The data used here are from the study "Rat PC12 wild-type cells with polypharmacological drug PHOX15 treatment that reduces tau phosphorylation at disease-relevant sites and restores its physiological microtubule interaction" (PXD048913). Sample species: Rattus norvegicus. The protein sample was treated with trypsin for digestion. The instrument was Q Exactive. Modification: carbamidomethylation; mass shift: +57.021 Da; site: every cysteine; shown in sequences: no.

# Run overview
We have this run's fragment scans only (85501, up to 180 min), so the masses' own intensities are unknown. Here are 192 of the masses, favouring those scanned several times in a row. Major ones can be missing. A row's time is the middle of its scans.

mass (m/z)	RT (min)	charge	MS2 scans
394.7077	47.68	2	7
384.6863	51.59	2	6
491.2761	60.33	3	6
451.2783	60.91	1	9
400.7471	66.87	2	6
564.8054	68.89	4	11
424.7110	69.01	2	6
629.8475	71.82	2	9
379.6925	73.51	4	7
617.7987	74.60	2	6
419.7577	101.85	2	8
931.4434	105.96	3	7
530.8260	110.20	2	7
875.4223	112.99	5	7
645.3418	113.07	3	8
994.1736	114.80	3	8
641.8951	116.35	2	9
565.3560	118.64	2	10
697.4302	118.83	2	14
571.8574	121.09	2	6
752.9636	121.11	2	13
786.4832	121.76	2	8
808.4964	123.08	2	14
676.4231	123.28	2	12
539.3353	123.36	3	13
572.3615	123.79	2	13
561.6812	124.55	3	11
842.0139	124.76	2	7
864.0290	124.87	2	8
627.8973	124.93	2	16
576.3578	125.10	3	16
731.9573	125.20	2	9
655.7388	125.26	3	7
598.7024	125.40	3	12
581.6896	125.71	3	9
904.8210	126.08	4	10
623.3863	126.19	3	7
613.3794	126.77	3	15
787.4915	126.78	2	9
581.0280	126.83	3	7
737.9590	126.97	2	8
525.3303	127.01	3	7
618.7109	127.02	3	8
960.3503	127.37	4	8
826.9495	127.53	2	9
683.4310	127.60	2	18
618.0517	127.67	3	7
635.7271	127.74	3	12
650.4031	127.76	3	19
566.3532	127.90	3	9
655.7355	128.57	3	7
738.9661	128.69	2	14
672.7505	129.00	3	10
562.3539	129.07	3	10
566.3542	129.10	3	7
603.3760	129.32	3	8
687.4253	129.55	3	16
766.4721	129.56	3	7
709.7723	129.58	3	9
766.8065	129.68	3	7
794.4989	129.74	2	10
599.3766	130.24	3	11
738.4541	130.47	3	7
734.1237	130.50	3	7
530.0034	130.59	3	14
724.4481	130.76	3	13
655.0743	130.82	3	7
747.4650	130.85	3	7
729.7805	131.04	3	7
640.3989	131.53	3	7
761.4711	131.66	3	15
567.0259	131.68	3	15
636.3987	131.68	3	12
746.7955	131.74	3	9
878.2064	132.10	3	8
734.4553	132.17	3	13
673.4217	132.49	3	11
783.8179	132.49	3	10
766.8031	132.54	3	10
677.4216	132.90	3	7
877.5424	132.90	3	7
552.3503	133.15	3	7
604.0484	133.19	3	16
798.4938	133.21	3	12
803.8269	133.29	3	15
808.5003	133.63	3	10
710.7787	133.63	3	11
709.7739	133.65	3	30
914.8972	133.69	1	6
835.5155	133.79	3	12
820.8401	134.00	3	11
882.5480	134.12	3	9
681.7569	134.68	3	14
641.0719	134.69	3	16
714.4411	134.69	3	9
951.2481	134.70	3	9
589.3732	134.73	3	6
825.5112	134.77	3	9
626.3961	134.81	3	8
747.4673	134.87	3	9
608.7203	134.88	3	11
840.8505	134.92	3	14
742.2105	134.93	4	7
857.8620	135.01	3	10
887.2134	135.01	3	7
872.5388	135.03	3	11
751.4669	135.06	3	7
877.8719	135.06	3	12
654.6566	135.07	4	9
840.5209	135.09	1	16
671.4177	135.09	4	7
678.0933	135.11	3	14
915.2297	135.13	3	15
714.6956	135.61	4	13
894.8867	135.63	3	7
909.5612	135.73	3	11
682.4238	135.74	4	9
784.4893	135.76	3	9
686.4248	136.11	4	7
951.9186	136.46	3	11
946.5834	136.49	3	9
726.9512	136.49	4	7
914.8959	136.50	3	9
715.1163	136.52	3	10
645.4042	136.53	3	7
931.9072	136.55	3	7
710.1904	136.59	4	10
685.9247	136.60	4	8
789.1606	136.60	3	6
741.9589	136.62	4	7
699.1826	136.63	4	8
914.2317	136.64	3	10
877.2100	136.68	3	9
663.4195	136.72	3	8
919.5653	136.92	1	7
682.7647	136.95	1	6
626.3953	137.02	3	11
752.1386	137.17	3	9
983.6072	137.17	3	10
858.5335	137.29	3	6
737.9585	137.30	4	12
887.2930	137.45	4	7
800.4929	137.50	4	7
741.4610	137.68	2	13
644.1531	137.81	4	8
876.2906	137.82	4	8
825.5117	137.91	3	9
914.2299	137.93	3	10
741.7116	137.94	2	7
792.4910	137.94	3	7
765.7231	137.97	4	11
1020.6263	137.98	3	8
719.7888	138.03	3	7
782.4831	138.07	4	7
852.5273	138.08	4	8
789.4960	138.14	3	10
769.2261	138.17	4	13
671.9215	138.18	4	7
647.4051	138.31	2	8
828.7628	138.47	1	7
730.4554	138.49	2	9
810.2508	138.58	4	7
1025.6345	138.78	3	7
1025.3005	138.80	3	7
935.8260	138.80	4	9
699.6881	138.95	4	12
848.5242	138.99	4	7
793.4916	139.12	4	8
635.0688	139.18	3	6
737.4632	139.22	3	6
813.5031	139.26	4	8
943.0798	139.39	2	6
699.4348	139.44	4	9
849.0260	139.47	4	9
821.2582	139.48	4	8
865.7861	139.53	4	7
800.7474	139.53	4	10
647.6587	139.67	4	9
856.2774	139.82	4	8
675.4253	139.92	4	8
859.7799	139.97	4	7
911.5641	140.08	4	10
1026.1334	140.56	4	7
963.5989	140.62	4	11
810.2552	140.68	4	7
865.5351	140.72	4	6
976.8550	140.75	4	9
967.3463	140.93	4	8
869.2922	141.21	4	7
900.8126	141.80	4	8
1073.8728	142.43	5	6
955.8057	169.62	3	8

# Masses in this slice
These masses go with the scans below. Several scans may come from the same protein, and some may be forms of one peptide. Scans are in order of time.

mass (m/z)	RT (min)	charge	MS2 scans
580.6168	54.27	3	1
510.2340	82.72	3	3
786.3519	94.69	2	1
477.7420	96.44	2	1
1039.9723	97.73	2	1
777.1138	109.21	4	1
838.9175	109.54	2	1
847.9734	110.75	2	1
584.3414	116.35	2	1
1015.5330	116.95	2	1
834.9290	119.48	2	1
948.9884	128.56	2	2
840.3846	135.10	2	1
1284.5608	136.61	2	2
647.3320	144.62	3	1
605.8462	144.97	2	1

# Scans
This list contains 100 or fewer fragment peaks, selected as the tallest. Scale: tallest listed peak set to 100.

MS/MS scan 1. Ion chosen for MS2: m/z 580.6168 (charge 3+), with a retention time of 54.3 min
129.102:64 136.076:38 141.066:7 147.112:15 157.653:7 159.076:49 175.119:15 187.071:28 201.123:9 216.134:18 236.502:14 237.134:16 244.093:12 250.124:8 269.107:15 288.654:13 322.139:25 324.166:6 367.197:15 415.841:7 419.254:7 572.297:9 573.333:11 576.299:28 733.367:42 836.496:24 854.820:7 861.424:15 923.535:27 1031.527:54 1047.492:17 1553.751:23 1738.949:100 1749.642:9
ID: DAGYSSKPSLSAPSSASK [probable]
From: CD2-associated protein (Cd2ap, F1LRS8)
Peak annotations: 129.102 y1-H2O; 136.076 immonium Y; 147.112 y1; 159.076 a2; 187.071 b2; 216.134 y2-H2O; 244.093 b3; 288.654 y6++; 324.166 y7++; 576.299 y6; 1031.527 y11; 1553.751 y16

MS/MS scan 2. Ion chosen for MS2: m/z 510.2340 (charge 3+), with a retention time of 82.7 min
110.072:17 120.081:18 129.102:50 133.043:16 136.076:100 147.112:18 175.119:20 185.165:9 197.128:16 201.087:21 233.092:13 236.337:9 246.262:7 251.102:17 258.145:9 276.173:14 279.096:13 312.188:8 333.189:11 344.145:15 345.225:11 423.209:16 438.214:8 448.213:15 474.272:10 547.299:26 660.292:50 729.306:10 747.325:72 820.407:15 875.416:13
ID: YDLDFKSPDDASR [confident]
From: Alpha-enolase (Eno1, P04764)
Peak annotations: 120.081 immonium F; 136.076 immonium Y; 175.119 y1; 251.102 a2; 279.096 b2; 333.189 y3; 344.145 internal DLD; 438.214 y8++; 448.213 y4; 660.292 y6; 729.306 y7-H2O; 747.325 y7; 875.416 y8

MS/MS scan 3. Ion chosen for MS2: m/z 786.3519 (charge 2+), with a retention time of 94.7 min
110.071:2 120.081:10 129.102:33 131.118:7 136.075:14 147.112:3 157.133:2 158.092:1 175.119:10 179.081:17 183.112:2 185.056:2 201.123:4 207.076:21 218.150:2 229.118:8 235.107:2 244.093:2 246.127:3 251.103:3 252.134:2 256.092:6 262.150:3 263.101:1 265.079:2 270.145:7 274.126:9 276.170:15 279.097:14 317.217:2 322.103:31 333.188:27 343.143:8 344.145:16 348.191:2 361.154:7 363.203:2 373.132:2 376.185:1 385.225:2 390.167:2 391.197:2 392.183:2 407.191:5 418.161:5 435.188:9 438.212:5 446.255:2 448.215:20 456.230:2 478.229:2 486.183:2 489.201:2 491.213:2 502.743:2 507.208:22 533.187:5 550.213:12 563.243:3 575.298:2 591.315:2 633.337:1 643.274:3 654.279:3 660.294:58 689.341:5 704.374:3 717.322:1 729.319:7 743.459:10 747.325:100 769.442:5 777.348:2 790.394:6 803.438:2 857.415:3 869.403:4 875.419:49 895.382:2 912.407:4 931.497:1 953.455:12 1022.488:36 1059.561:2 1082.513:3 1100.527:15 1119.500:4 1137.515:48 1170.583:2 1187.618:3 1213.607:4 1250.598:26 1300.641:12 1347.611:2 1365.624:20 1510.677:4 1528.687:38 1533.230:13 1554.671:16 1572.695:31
Against scan 2, the neutral mass is about 43.01 Da heavier. Shared peaks include that scan's y1, y3, y4, y6, y7, y8 and y8++. Shifted by that mass: that scan's b2 to 322.103.
ID: (carb)-YDLDFKSPDDASR [probable]
From: Alpha-enolase (Eno1, P04764)
Peak annotations: 120.081 immonium F; 136.075 immonium Y; 158.092 y1-NH3; 175.119 y1; 179.081 a1; 201.123 internal DL-CO; 207.076 b1; 229.118 internal DL; 235.107 internal DF-CO; 262.150 y2; 263.101 internal DF; 276.170 internal FK; 322.103 b2; 333.188 y3; 344.145 internal DLD; 363.203 internal FKS; 376.185 internal LDF; 391.197 internal DFK; 407.191 a3; 435.188 b3; 438.212 y8++; 448.215 y4; 478.229 internal DFKS; 486.183 internal PDDAS; 491.213 internal DLDF; 502.743 y9-H2O++; 550.213 b4; 563.243 y5; 660.294 y6; 729.319 y7-H2O; 747.325 y7; 777.348 p-H2O++; 857.415 y8-H2O; 875.419 y8; 895.382 b7-NH3; 912.407 b7; 1022.488 y9; 1119.500 y10-H2O; 1137.515 y10; 1250.598 y11; 1347.611 y12-H2O; 1365.624 y12

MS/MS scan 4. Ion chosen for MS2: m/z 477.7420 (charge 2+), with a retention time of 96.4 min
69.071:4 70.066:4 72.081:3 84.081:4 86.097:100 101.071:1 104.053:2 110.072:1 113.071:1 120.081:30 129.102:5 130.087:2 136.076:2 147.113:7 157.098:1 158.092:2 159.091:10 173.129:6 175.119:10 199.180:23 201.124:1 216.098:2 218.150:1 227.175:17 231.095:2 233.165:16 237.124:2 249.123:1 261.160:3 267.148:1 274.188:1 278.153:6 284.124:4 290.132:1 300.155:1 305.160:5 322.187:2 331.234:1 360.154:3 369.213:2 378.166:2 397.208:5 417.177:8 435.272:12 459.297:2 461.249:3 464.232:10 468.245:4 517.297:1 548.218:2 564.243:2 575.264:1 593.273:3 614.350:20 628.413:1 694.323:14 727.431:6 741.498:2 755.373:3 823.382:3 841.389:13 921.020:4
ID: IFTEWMK [confident]
From: Propionate--CoA ligase (Acss2, A0A8I6GJ11)
Peak annotations: 84.081 immonium K-NH3; 86.097 immonium L/I; 104.053 immonium M; 120.081 immonium F; 129.102 y1-H2O; 130.087 y1-NH3; 147.113 y1; 159.091 immonium W; 231.095 internal TE; 233.165 a2; 249.123 internal FT; 261.160 b2; 278.153 y2; 360.154 internal FTE-H2O; 378.166 internal FTE; 417.177 internal TEW; 464.232 y3; 548.218 internal TEWM; 564.243 internal FTEW; 575.264 y4-H2O; 593.273 y4; 694.323 y5; 823.382 y6-H2O; 841.389 y6

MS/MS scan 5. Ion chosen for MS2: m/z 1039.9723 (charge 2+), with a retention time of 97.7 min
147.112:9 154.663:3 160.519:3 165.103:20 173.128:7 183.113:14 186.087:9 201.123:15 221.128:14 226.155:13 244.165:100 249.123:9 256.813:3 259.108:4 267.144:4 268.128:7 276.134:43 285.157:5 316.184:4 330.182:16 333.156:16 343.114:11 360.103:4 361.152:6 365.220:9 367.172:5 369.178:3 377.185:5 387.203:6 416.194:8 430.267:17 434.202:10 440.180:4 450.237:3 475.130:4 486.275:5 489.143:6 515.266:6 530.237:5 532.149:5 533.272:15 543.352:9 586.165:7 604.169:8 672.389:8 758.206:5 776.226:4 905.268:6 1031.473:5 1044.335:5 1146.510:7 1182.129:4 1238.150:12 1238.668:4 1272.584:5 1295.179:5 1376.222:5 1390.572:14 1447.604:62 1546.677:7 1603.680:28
ID: VTFQGVGDEDDEDEISVPK [confident]
From: CD2 antigen cytoplasmic tail-binding protein 2 (Cd2bp2, F7FJA7)
Peak annotations: 147.112 y1; 173.128 a2; 183.113 b2-H2O; 186.087 internal QG; 201.123 b2; 221.128 internal TF-CO; 226.155 y2-H2O; 244.165 y2; 249.123 internal TF; 276.134 internal FQ; 285.157 internal QGV; 330.182 b3-H2O; 333.156 internal FQG; 360.103 internal DED; 430.267 y4; 434.202 internal TFQG; 475.130 internal DEDD; 489.143 internal EDDE; 515.266 b5-H2O; 533.272 b5; 543.352 y5; 672.389 y6; 1031.473 y9; 1146.510 y10; 1390.572 y12; 1447.604 y13; 1546.677 y14; 1603.680 y15

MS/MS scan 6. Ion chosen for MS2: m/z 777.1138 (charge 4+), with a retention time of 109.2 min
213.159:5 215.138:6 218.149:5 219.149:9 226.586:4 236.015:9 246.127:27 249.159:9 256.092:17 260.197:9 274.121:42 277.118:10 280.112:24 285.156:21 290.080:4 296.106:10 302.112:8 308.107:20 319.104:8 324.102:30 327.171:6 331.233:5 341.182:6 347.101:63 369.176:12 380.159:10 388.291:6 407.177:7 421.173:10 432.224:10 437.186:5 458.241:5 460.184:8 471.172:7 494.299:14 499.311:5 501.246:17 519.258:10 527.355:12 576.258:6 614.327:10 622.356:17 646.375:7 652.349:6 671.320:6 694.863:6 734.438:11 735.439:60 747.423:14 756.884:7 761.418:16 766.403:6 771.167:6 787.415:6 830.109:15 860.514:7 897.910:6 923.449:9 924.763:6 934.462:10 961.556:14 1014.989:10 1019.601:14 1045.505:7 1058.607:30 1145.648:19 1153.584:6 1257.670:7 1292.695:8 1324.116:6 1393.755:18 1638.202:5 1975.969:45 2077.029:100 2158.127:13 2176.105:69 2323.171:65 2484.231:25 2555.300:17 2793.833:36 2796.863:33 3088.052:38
ID: GECLYCFVTLCDGHTFSPTLTEELKK [confident]
From: Propionate--CoA ligase (Acss2, A0A8I6GJ11)
Peak annotations: 319.104 a3; 347.101 b3; 388.291 y3; 407.177 internal CFV; 437.186 internal CLY; 460.184 b4; 471.172 internal YCF; 646.375 y5; 671.320 internal PTLTEE; 747.423 y6; 860.514 y7; 923.449 y16-NH3++; 961.556 y8; 1058.607 y9; 1145.648 y10; 1153.584 y20-NH3++; 1292.695 y11; 1393.755 y12; 1975.969 y17; 2077.029 y18; 2176.105 y19; 2323.171 y20

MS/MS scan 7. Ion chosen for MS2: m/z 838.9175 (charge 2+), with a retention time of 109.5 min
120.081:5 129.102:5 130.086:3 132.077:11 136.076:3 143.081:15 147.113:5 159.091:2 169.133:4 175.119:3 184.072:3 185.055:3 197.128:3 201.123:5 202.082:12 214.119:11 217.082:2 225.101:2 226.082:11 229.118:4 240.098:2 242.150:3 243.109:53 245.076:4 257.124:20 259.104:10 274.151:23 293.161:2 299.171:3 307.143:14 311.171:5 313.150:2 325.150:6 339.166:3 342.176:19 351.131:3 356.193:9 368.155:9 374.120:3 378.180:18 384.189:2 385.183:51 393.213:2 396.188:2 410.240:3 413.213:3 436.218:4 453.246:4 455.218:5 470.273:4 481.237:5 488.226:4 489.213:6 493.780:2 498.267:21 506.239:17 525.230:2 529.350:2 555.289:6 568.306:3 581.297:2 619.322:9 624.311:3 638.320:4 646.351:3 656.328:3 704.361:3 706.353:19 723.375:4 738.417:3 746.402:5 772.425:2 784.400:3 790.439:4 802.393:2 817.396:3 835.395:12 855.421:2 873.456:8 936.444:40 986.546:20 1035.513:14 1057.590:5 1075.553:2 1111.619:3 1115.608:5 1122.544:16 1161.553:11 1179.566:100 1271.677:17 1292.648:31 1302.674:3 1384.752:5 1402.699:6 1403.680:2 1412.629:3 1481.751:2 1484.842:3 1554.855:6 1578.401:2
ID: (carb)-VNQIGSVTESLQACK [likely]; or (carb)-VNQIGSVTESIQACK [unlikely]
Leucine and isoleucine cannot be told apart here.
From: Alpha-enolase (Eno1, P04764) (or a close relative), if the peptide is right
Peak annotations for the first candidate: 129.102 y1-H2O; 130.086 y1-NH3; 143.081 b1; 147.113 y1; 201.123 internal VT; 217.082 internal ES; 240.098 b2-NH3; 242.150 internal QI; 243.109 internal NQ; 257.124 b2; 299.171 internal QIG; 307.143 y2; 356.193 internal NQI; 368.155 b3-NH3; 378.180 y3; 385.183 b3; 413.213 internal NQIG; 470.273 a4; 481.237 b4-NH3; 488.226 y4-H2O; 489.213 y4-NH3; 498.267 b4; 506.239 y4; 555.289 b5; 619.322 y5; 624.311 b6-H2O; 638.320 y12-NH3++; 706.353 y6; 723.375 b7-H2O; 835.395 y7; 936.444 y8; 1035.513 y9; 1122.544 y10; 1161.553 y11-H2O; 1179.566 y11; 1292.648 y12; 1402.699 y13-H2O; 1403.680 y13-NH3

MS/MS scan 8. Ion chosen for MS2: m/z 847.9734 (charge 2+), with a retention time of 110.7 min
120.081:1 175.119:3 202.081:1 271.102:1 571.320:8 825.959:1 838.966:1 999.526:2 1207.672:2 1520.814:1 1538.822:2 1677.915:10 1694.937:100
ID: RSLMPYFLLTQAVR [possible]
From: 26S proteasome non-ATPase regulatory subunit 3 (Psmd3, A6HIT6), if the peptide is right
Peak annotations: 120.081 immonium F; 175.119 y1; 838.966 p-H2O++; 1207.672 y10; 1520.814 b13; 1538.822 y13; 1694.937 p

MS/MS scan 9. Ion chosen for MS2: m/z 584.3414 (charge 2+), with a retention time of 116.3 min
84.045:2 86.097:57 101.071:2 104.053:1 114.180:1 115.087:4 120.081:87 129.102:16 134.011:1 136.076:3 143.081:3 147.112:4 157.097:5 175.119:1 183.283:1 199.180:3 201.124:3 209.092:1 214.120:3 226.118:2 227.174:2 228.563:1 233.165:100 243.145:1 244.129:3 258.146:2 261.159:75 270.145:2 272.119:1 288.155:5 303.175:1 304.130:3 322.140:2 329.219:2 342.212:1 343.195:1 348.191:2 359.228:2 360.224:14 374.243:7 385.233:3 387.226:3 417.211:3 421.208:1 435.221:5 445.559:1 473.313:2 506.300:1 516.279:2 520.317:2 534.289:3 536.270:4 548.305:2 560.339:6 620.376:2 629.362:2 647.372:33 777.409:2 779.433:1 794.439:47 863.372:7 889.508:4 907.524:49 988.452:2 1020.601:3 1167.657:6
ID: FLLFSSLVNK [confident]
From: Nodal modulator 1 (Nomo1, D3ZSA9)
Peak annotations: 86.097 immonium L/I; 120.081 immonium F; 129.102 y1-H2O; 147.112 y1; 199.180 internal LL-CO; 201.124 internal SL; 214.120 internal VN; 227.174 internal LL; 233.165 a2; 243.145 b2-H2O; 244.129 y2-NH3; 261.159 b2; 270.145 internal SSL-H2O; 288.155 internal SSL; 304.130 internal FSS-H2O; 322.140 internal FSS; 342.212 y3-H2O; 343.195 y3-NH3; 348.191 internal LFS; 360.224 y3; 374.243 b3; 387.226 internal SSLV; 435.221 internal LFSS; 473.313 y4; 560.339 y5; 629.362 y6-H2O; 647.372 y6; 777.409 y7-NH3; 794.439 y7; 889.508 b8-H2O; 907.524 b8; 1020.601 y9

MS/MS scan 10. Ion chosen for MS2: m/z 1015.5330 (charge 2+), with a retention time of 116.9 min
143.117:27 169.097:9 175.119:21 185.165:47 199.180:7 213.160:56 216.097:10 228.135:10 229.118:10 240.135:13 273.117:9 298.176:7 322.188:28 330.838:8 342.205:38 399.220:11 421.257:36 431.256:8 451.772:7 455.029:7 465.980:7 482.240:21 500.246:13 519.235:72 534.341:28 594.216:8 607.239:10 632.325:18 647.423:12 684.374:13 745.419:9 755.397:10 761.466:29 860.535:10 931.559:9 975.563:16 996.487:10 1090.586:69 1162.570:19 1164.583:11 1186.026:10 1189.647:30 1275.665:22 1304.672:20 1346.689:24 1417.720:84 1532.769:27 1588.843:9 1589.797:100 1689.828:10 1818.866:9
ID: VIEVGNNDVDDVNIIVFR [confident]
From: Nodal modulator 1 (Nomo1, D3ZSA9)
Peak annotations: 175.119 y1; 185.165 a2; 213.160 b2; 228.135 internal NI; 229.118 internal EV; 322.188 y2; 342.205 b3; 421.257 y3; 534.341 y4; 647.423 y5; 761.466 y6; 860.535 y7; 975.563 y8; 1090.586 y9; 1189.647 y10; 1304.672 y11; 1532.769 y13; 1589.797 y14

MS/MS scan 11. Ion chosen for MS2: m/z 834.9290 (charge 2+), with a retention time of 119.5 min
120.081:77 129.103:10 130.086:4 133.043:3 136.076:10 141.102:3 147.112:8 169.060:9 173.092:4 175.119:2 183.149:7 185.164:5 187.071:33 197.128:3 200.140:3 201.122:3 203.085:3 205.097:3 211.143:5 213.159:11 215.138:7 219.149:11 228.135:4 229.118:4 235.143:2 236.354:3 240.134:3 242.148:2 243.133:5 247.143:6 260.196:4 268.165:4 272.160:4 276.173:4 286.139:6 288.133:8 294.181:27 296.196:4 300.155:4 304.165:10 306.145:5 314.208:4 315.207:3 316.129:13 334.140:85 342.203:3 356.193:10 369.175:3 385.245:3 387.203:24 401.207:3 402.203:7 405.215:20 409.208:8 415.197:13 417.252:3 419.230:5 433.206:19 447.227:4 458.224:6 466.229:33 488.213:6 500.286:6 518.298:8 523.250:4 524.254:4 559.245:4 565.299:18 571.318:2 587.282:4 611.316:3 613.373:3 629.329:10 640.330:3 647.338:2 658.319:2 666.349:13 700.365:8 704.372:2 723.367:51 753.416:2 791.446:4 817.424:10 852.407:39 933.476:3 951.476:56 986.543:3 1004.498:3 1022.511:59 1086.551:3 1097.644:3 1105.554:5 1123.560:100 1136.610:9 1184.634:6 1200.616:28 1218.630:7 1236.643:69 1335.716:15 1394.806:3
ID: EGFVLTAVEGTVGDFK [confident]
From: Nodal modulator 1 (Nomo1, D3ZSA9)
Peak annotations: 120.081 immonium F; 129.103 y1-H2O; 130.086 y1-NH3; 147.112 y1; 169.060 b2-H2O; 173.092 internal TA; 185.164 internal VL-CO; 187.071 b2; 197.128 internal LT-H2O; 201.122 internal TV; 205.097 internal GF; 213.159 internal VL; 215.138 internal LT; 219.149 internal FV-CO; 229.118 internal VE; 247.143 internal FV; 272.160 internal TAV; 286.139 internal VEG; 294.181 y2; 296.196 internal VLT-H2O; 300.155 internal AVE; 304.165 internal GFV; 306.145 a3; 314.208 internal VLT; 316.129 b3-H2O; 334.140 b3; 385.245 internal VLTA; 405.215 a4; 409.208 y3; 415.197 b4-H2O; 417.252 internal GFVL; 433.206 b4; 466.229 y4; 565.299 y5; 629.329 b6-H2O; 647.338 b6; 666.349 y6; 700.365 b7-H2O; 723.367 y7; 852.407 y8; 933.476 y9-H2O; 951.476 y9; 1004.498 y10-H2O; 1022.511 y10; 1086.551 b11-H2O; 1105.554 y11-H2O; 1123.560 y11; 1218.630 y12-H2O; 1236.643 y12; 1335.716 y13

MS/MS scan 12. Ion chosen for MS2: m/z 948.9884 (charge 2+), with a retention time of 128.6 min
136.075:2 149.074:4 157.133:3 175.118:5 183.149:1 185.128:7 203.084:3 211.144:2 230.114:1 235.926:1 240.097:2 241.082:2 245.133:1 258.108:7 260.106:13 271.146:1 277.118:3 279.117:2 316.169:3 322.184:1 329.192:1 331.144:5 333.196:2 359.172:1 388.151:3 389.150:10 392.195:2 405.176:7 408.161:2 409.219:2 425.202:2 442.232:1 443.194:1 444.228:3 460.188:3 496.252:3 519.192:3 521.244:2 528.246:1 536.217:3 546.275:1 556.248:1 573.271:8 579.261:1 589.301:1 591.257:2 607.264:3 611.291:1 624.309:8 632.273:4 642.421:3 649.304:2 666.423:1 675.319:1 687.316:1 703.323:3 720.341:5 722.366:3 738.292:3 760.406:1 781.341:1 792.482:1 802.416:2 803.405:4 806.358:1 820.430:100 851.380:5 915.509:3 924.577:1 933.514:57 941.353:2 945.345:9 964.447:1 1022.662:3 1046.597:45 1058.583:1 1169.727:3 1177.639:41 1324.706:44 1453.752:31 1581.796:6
ID: LAMQEFMILPVGASSFR [confident]
From: Alpha-enolase (Eno1, P04764)
Peak annotations: 157.133 a2; 175.118 y1; 183.149 internal LP-CO; 185.128 b2; 203.084 internal AM; 211.144 internal LP; 230.114 internal QE-CO; 240.097 internal QE-H2O; 245.133 internal MI; 258.108 internal QE; 260.106 internal MQ; 277.118 internal EF; 279.117 internal FM; 316.169 b3; 322.184 y2; 331.144 internal AMQ; 389.150 internal MQE; 392.195 y3-NH3; 405.176 internal QEF; 408.161 internal EFM; 409.219 y3; 444.228 b4; 460.188 internal AMQE; 496.252 y4; 521.244 internal EFMI; 536.217 internal MQEF; 556.248 b5-NH3; 573.271 b5; 624.309 y6; 720.341 b6; 802.416 y8-H2O; 803.405 y8-NH3; 820.430 y8; 851.380 b7; 915.509 y9-H2O; 933.514 y9; 1046.597 y10; 1177.639 y11; 1324.706 y12; 1453.752 y13; 1581.796 y14

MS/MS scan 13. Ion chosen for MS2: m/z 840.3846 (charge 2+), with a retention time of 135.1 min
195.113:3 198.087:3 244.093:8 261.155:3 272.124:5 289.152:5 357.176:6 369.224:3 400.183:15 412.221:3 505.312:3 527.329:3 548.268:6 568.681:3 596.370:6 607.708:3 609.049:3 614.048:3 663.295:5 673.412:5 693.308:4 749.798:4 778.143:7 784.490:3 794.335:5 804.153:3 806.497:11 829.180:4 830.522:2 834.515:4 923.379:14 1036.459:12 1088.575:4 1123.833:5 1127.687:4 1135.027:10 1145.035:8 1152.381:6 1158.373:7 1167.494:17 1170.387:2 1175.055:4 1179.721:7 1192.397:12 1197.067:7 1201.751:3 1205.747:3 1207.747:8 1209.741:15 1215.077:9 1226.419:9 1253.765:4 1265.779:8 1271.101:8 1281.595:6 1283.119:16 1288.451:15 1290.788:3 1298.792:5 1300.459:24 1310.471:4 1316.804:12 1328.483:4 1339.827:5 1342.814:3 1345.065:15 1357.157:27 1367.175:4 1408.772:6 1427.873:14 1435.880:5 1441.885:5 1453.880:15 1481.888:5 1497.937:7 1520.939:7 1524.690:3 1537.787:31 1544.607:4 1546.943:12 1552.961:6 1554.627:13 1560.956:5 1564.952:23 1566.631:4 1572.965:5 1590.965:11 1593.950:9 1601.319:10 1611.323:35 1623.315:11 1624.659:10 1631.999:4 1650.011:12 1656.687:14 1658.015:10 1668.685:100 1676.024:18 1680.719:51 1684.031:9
ID: (carb)-IDQLMIEMDGTENK [possible]
From: Alpha-enolase (Eno1, P04764), if the peptide is right
Peak annotations: 261.155 y2; 272.124 b2; 400.183 b3; 548.268 y5; 663.295 y6; 794.335 y7; 923.379 y8; 1036.459 y9; 1167.494 y10

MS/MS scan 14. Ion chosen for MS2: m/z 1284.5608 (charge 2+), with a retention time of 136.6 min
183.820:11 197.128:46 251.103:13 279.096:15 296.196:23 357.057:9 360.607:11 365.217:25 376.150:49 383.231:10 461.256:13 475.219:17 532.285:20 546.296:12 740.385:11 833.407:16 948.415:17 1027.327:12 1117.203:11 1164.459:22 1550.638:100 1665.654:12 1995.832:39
ID: DYPVVSIEDPFDQDDWDAWQK [probable]
From: Alpha-enolase (Eno1, P04764)
Peak annotations: 197.128 internal PV; 251.103 a2; 279.096 b2; 296.196 internal PVV; 376.150 b3; 461.256 y3; 475.219 b4; 532.285 y4; 833.407 y6; 948.415 y7; 1550.638 y12; 1665.654 y13

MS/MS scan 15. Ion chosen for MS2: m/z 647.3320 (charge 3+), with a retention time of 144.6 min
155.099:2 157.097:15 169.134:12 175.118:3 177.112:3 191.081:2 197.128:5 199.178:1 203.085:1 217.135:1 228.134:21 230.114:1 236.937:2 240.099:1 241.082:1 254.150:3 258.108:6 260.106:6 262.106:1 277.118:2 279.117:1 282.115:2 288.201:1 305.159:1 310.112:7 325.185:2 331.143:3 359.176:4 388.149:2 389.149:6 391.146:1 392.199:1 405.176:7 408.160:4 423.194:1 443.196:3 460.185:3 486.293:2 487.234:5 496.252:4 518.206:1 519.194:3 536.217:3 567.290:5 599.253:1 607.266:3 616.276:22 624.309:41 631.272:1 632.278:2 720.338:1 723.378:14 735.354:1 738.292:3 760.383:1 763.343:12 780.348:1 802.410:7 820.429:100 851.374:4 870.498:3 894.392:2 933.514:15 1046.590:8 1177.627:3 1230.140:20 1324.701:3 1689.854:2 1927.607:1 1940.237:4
Against scan 12, the neutral mass is about 43.01 Da heavier. The peaks in common include that scan's y1, y4, y6, y8, y9, y10, y11 and y12. Moved by the same mass: scan 12's b2 to 228.134, b3 to 359.176, b4 to 487.234, b5 to 616.276, b6 to 763.343.
ID: (carb)-LAMQEFMILPVGASSFR [probable]
From: Alpha-enolase (Eno1, P04764)
Peak annotations: 157.097 b1; 169.134 internal PV-CO; 175.118 y1; 197.128 internal PV; 203.085 internal AM; 228.134 b2; 230.114 internal QE-CO; 240.099 internal QE-H2O; 254.150 internal PVG; 258.108 internal QE; 260.106 internal MQ; 277.118 internal EF; 279.117 internal FM; 305.159 y2-NH3; 325.185 internal PVGA; 331.143 internal AMQ; 359.176 b3; 389.149 internal MQE; 392.199 y3-NH3; 405.176 internal QEF; 408.160 internal EFM; 460.185 internal AMQE; 487.234 b4; 496.252 y4; 536.217 internal MQEF; 567.290 y5; 599.253 b5-NH3; 616.276 b5; 624.309 y6; 723.378 y7; 763.343 b6; 802.410 y8-H2O; 820.429 y8; 894.392 b7; 933.514 y9; 1046.590 y10; 1177.627 y11; 1324.701 y12

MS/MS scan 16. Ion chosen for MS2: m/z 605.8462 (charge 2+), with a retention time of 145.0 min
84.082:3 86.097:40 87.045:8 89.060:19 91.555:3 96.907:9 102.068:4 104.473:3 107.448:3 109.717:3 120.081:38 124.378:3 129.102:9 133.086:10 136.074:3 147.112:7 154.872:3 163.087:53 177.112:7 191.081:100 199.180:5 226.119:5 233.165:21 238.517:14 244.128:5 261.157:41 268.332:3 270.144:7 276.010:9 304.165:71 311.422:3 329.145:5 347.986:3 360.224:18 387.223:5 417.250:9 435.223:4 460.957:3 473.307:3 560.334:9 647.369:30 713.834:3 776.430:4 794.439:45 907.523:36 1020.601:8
Compared with scan 9, this peptide measures about 43.01 Da heavier. Recurring here: scan 9's y1, y3, y4, y5, y6, y7 and y9. Shifted by that mass: that scan's b2 to 304.165, b3 to 417.250.
ID: (carb)-FLLFSSLVNK [probable]
From: Nodal modulator 1 (Nomo1, D3ZSA9)
Peak annotations: 84.082 immonium K-NH3; 86.097 immonium L/I; 120.081 immonium F; 129.102 y1-H2O; 147.112 y1; 163.087 a1; 191.081 b1; 244.128 y2-NH3; 261.157 y2; 304.165 b2; 360.224 y3; 387.223 internal SSLV; 417.250 b3; 435.223 internal LFSS; 473.307 y4; 560.334 y5; 647.369 y6; 776.430 y7-H2O; 794.439 y7; 907.523 y8; 1020.601 y9

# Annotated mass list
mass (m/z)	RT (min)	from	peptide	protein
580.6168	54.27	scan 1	DAGYSSKPSLSAPSSASK	Cd2ap
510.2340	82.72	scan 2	YDLDFKSPDDASR	Eno1
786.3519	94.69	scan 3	(carb)-YDLDFKSPDDASR	Eno1
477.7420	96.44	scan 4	IFTEWMK	Acss2
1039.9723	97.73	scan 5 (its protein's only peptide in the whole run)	VTFQGVGDEDDEDEISVPK	Cd2bp2 (rests on one peptide)
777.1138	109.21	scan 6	GECLYCFVTLCDGHTFSPTLTEELKK	Acss2
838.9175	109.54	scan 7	(carb)-VNQIGSVTESLQACK (uncertain)	Eno1 (or a close relative), if the peptide is right
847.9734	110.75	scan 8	RSLMPYFLLTQAVR (uncertain)	Psmd3, if the peptide is right
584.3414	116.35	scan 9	FLLFSSLVNK	Nomo1
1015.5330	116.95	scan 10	VIEVGNNDVDDVNIIVFR	Nomo1
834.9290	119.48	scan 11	EGFVLTAVEGTVGDFK	Nomo1
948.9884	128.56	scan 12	LAMQEFMILPVGASSFR	Eno1
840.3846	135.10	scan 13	(carb)-IDQLMIEMDGTENK (only a guess)	Eno1, if the peptide is right
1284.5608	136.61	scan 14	DYPVVSIEDPFDQDDWDAWQK	Eno1
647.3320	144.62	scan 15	(carb)-LAMQEFMILPVGASSFR	Eno1
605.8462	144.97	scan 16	(carb)-FLLFSSLVNK	Nomo1

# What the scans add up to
- Scans 2, 3, 12, 14 and 15: 3 peptides of Alpha-enolase (Eno1, P04764). These scans cover residues 163-179, 257-269 and 286-306 of its 434 residues. Scans 7 and 13 may belong here too.
- Scans 4 and 6: 2 peptides of Propionate--CoA ligase (Acss2, A0A8I6GJ11). These scans cover residues 105-111 and 635-660 of its 728 residues.
- Scans 9, 10, 11 and 16: 3 peptides of Nodal modulator 1 (Nomo1, D3ZSA9). These scans cover residues 227-236, 848-863 and 1027-1044 of its 1230 residues.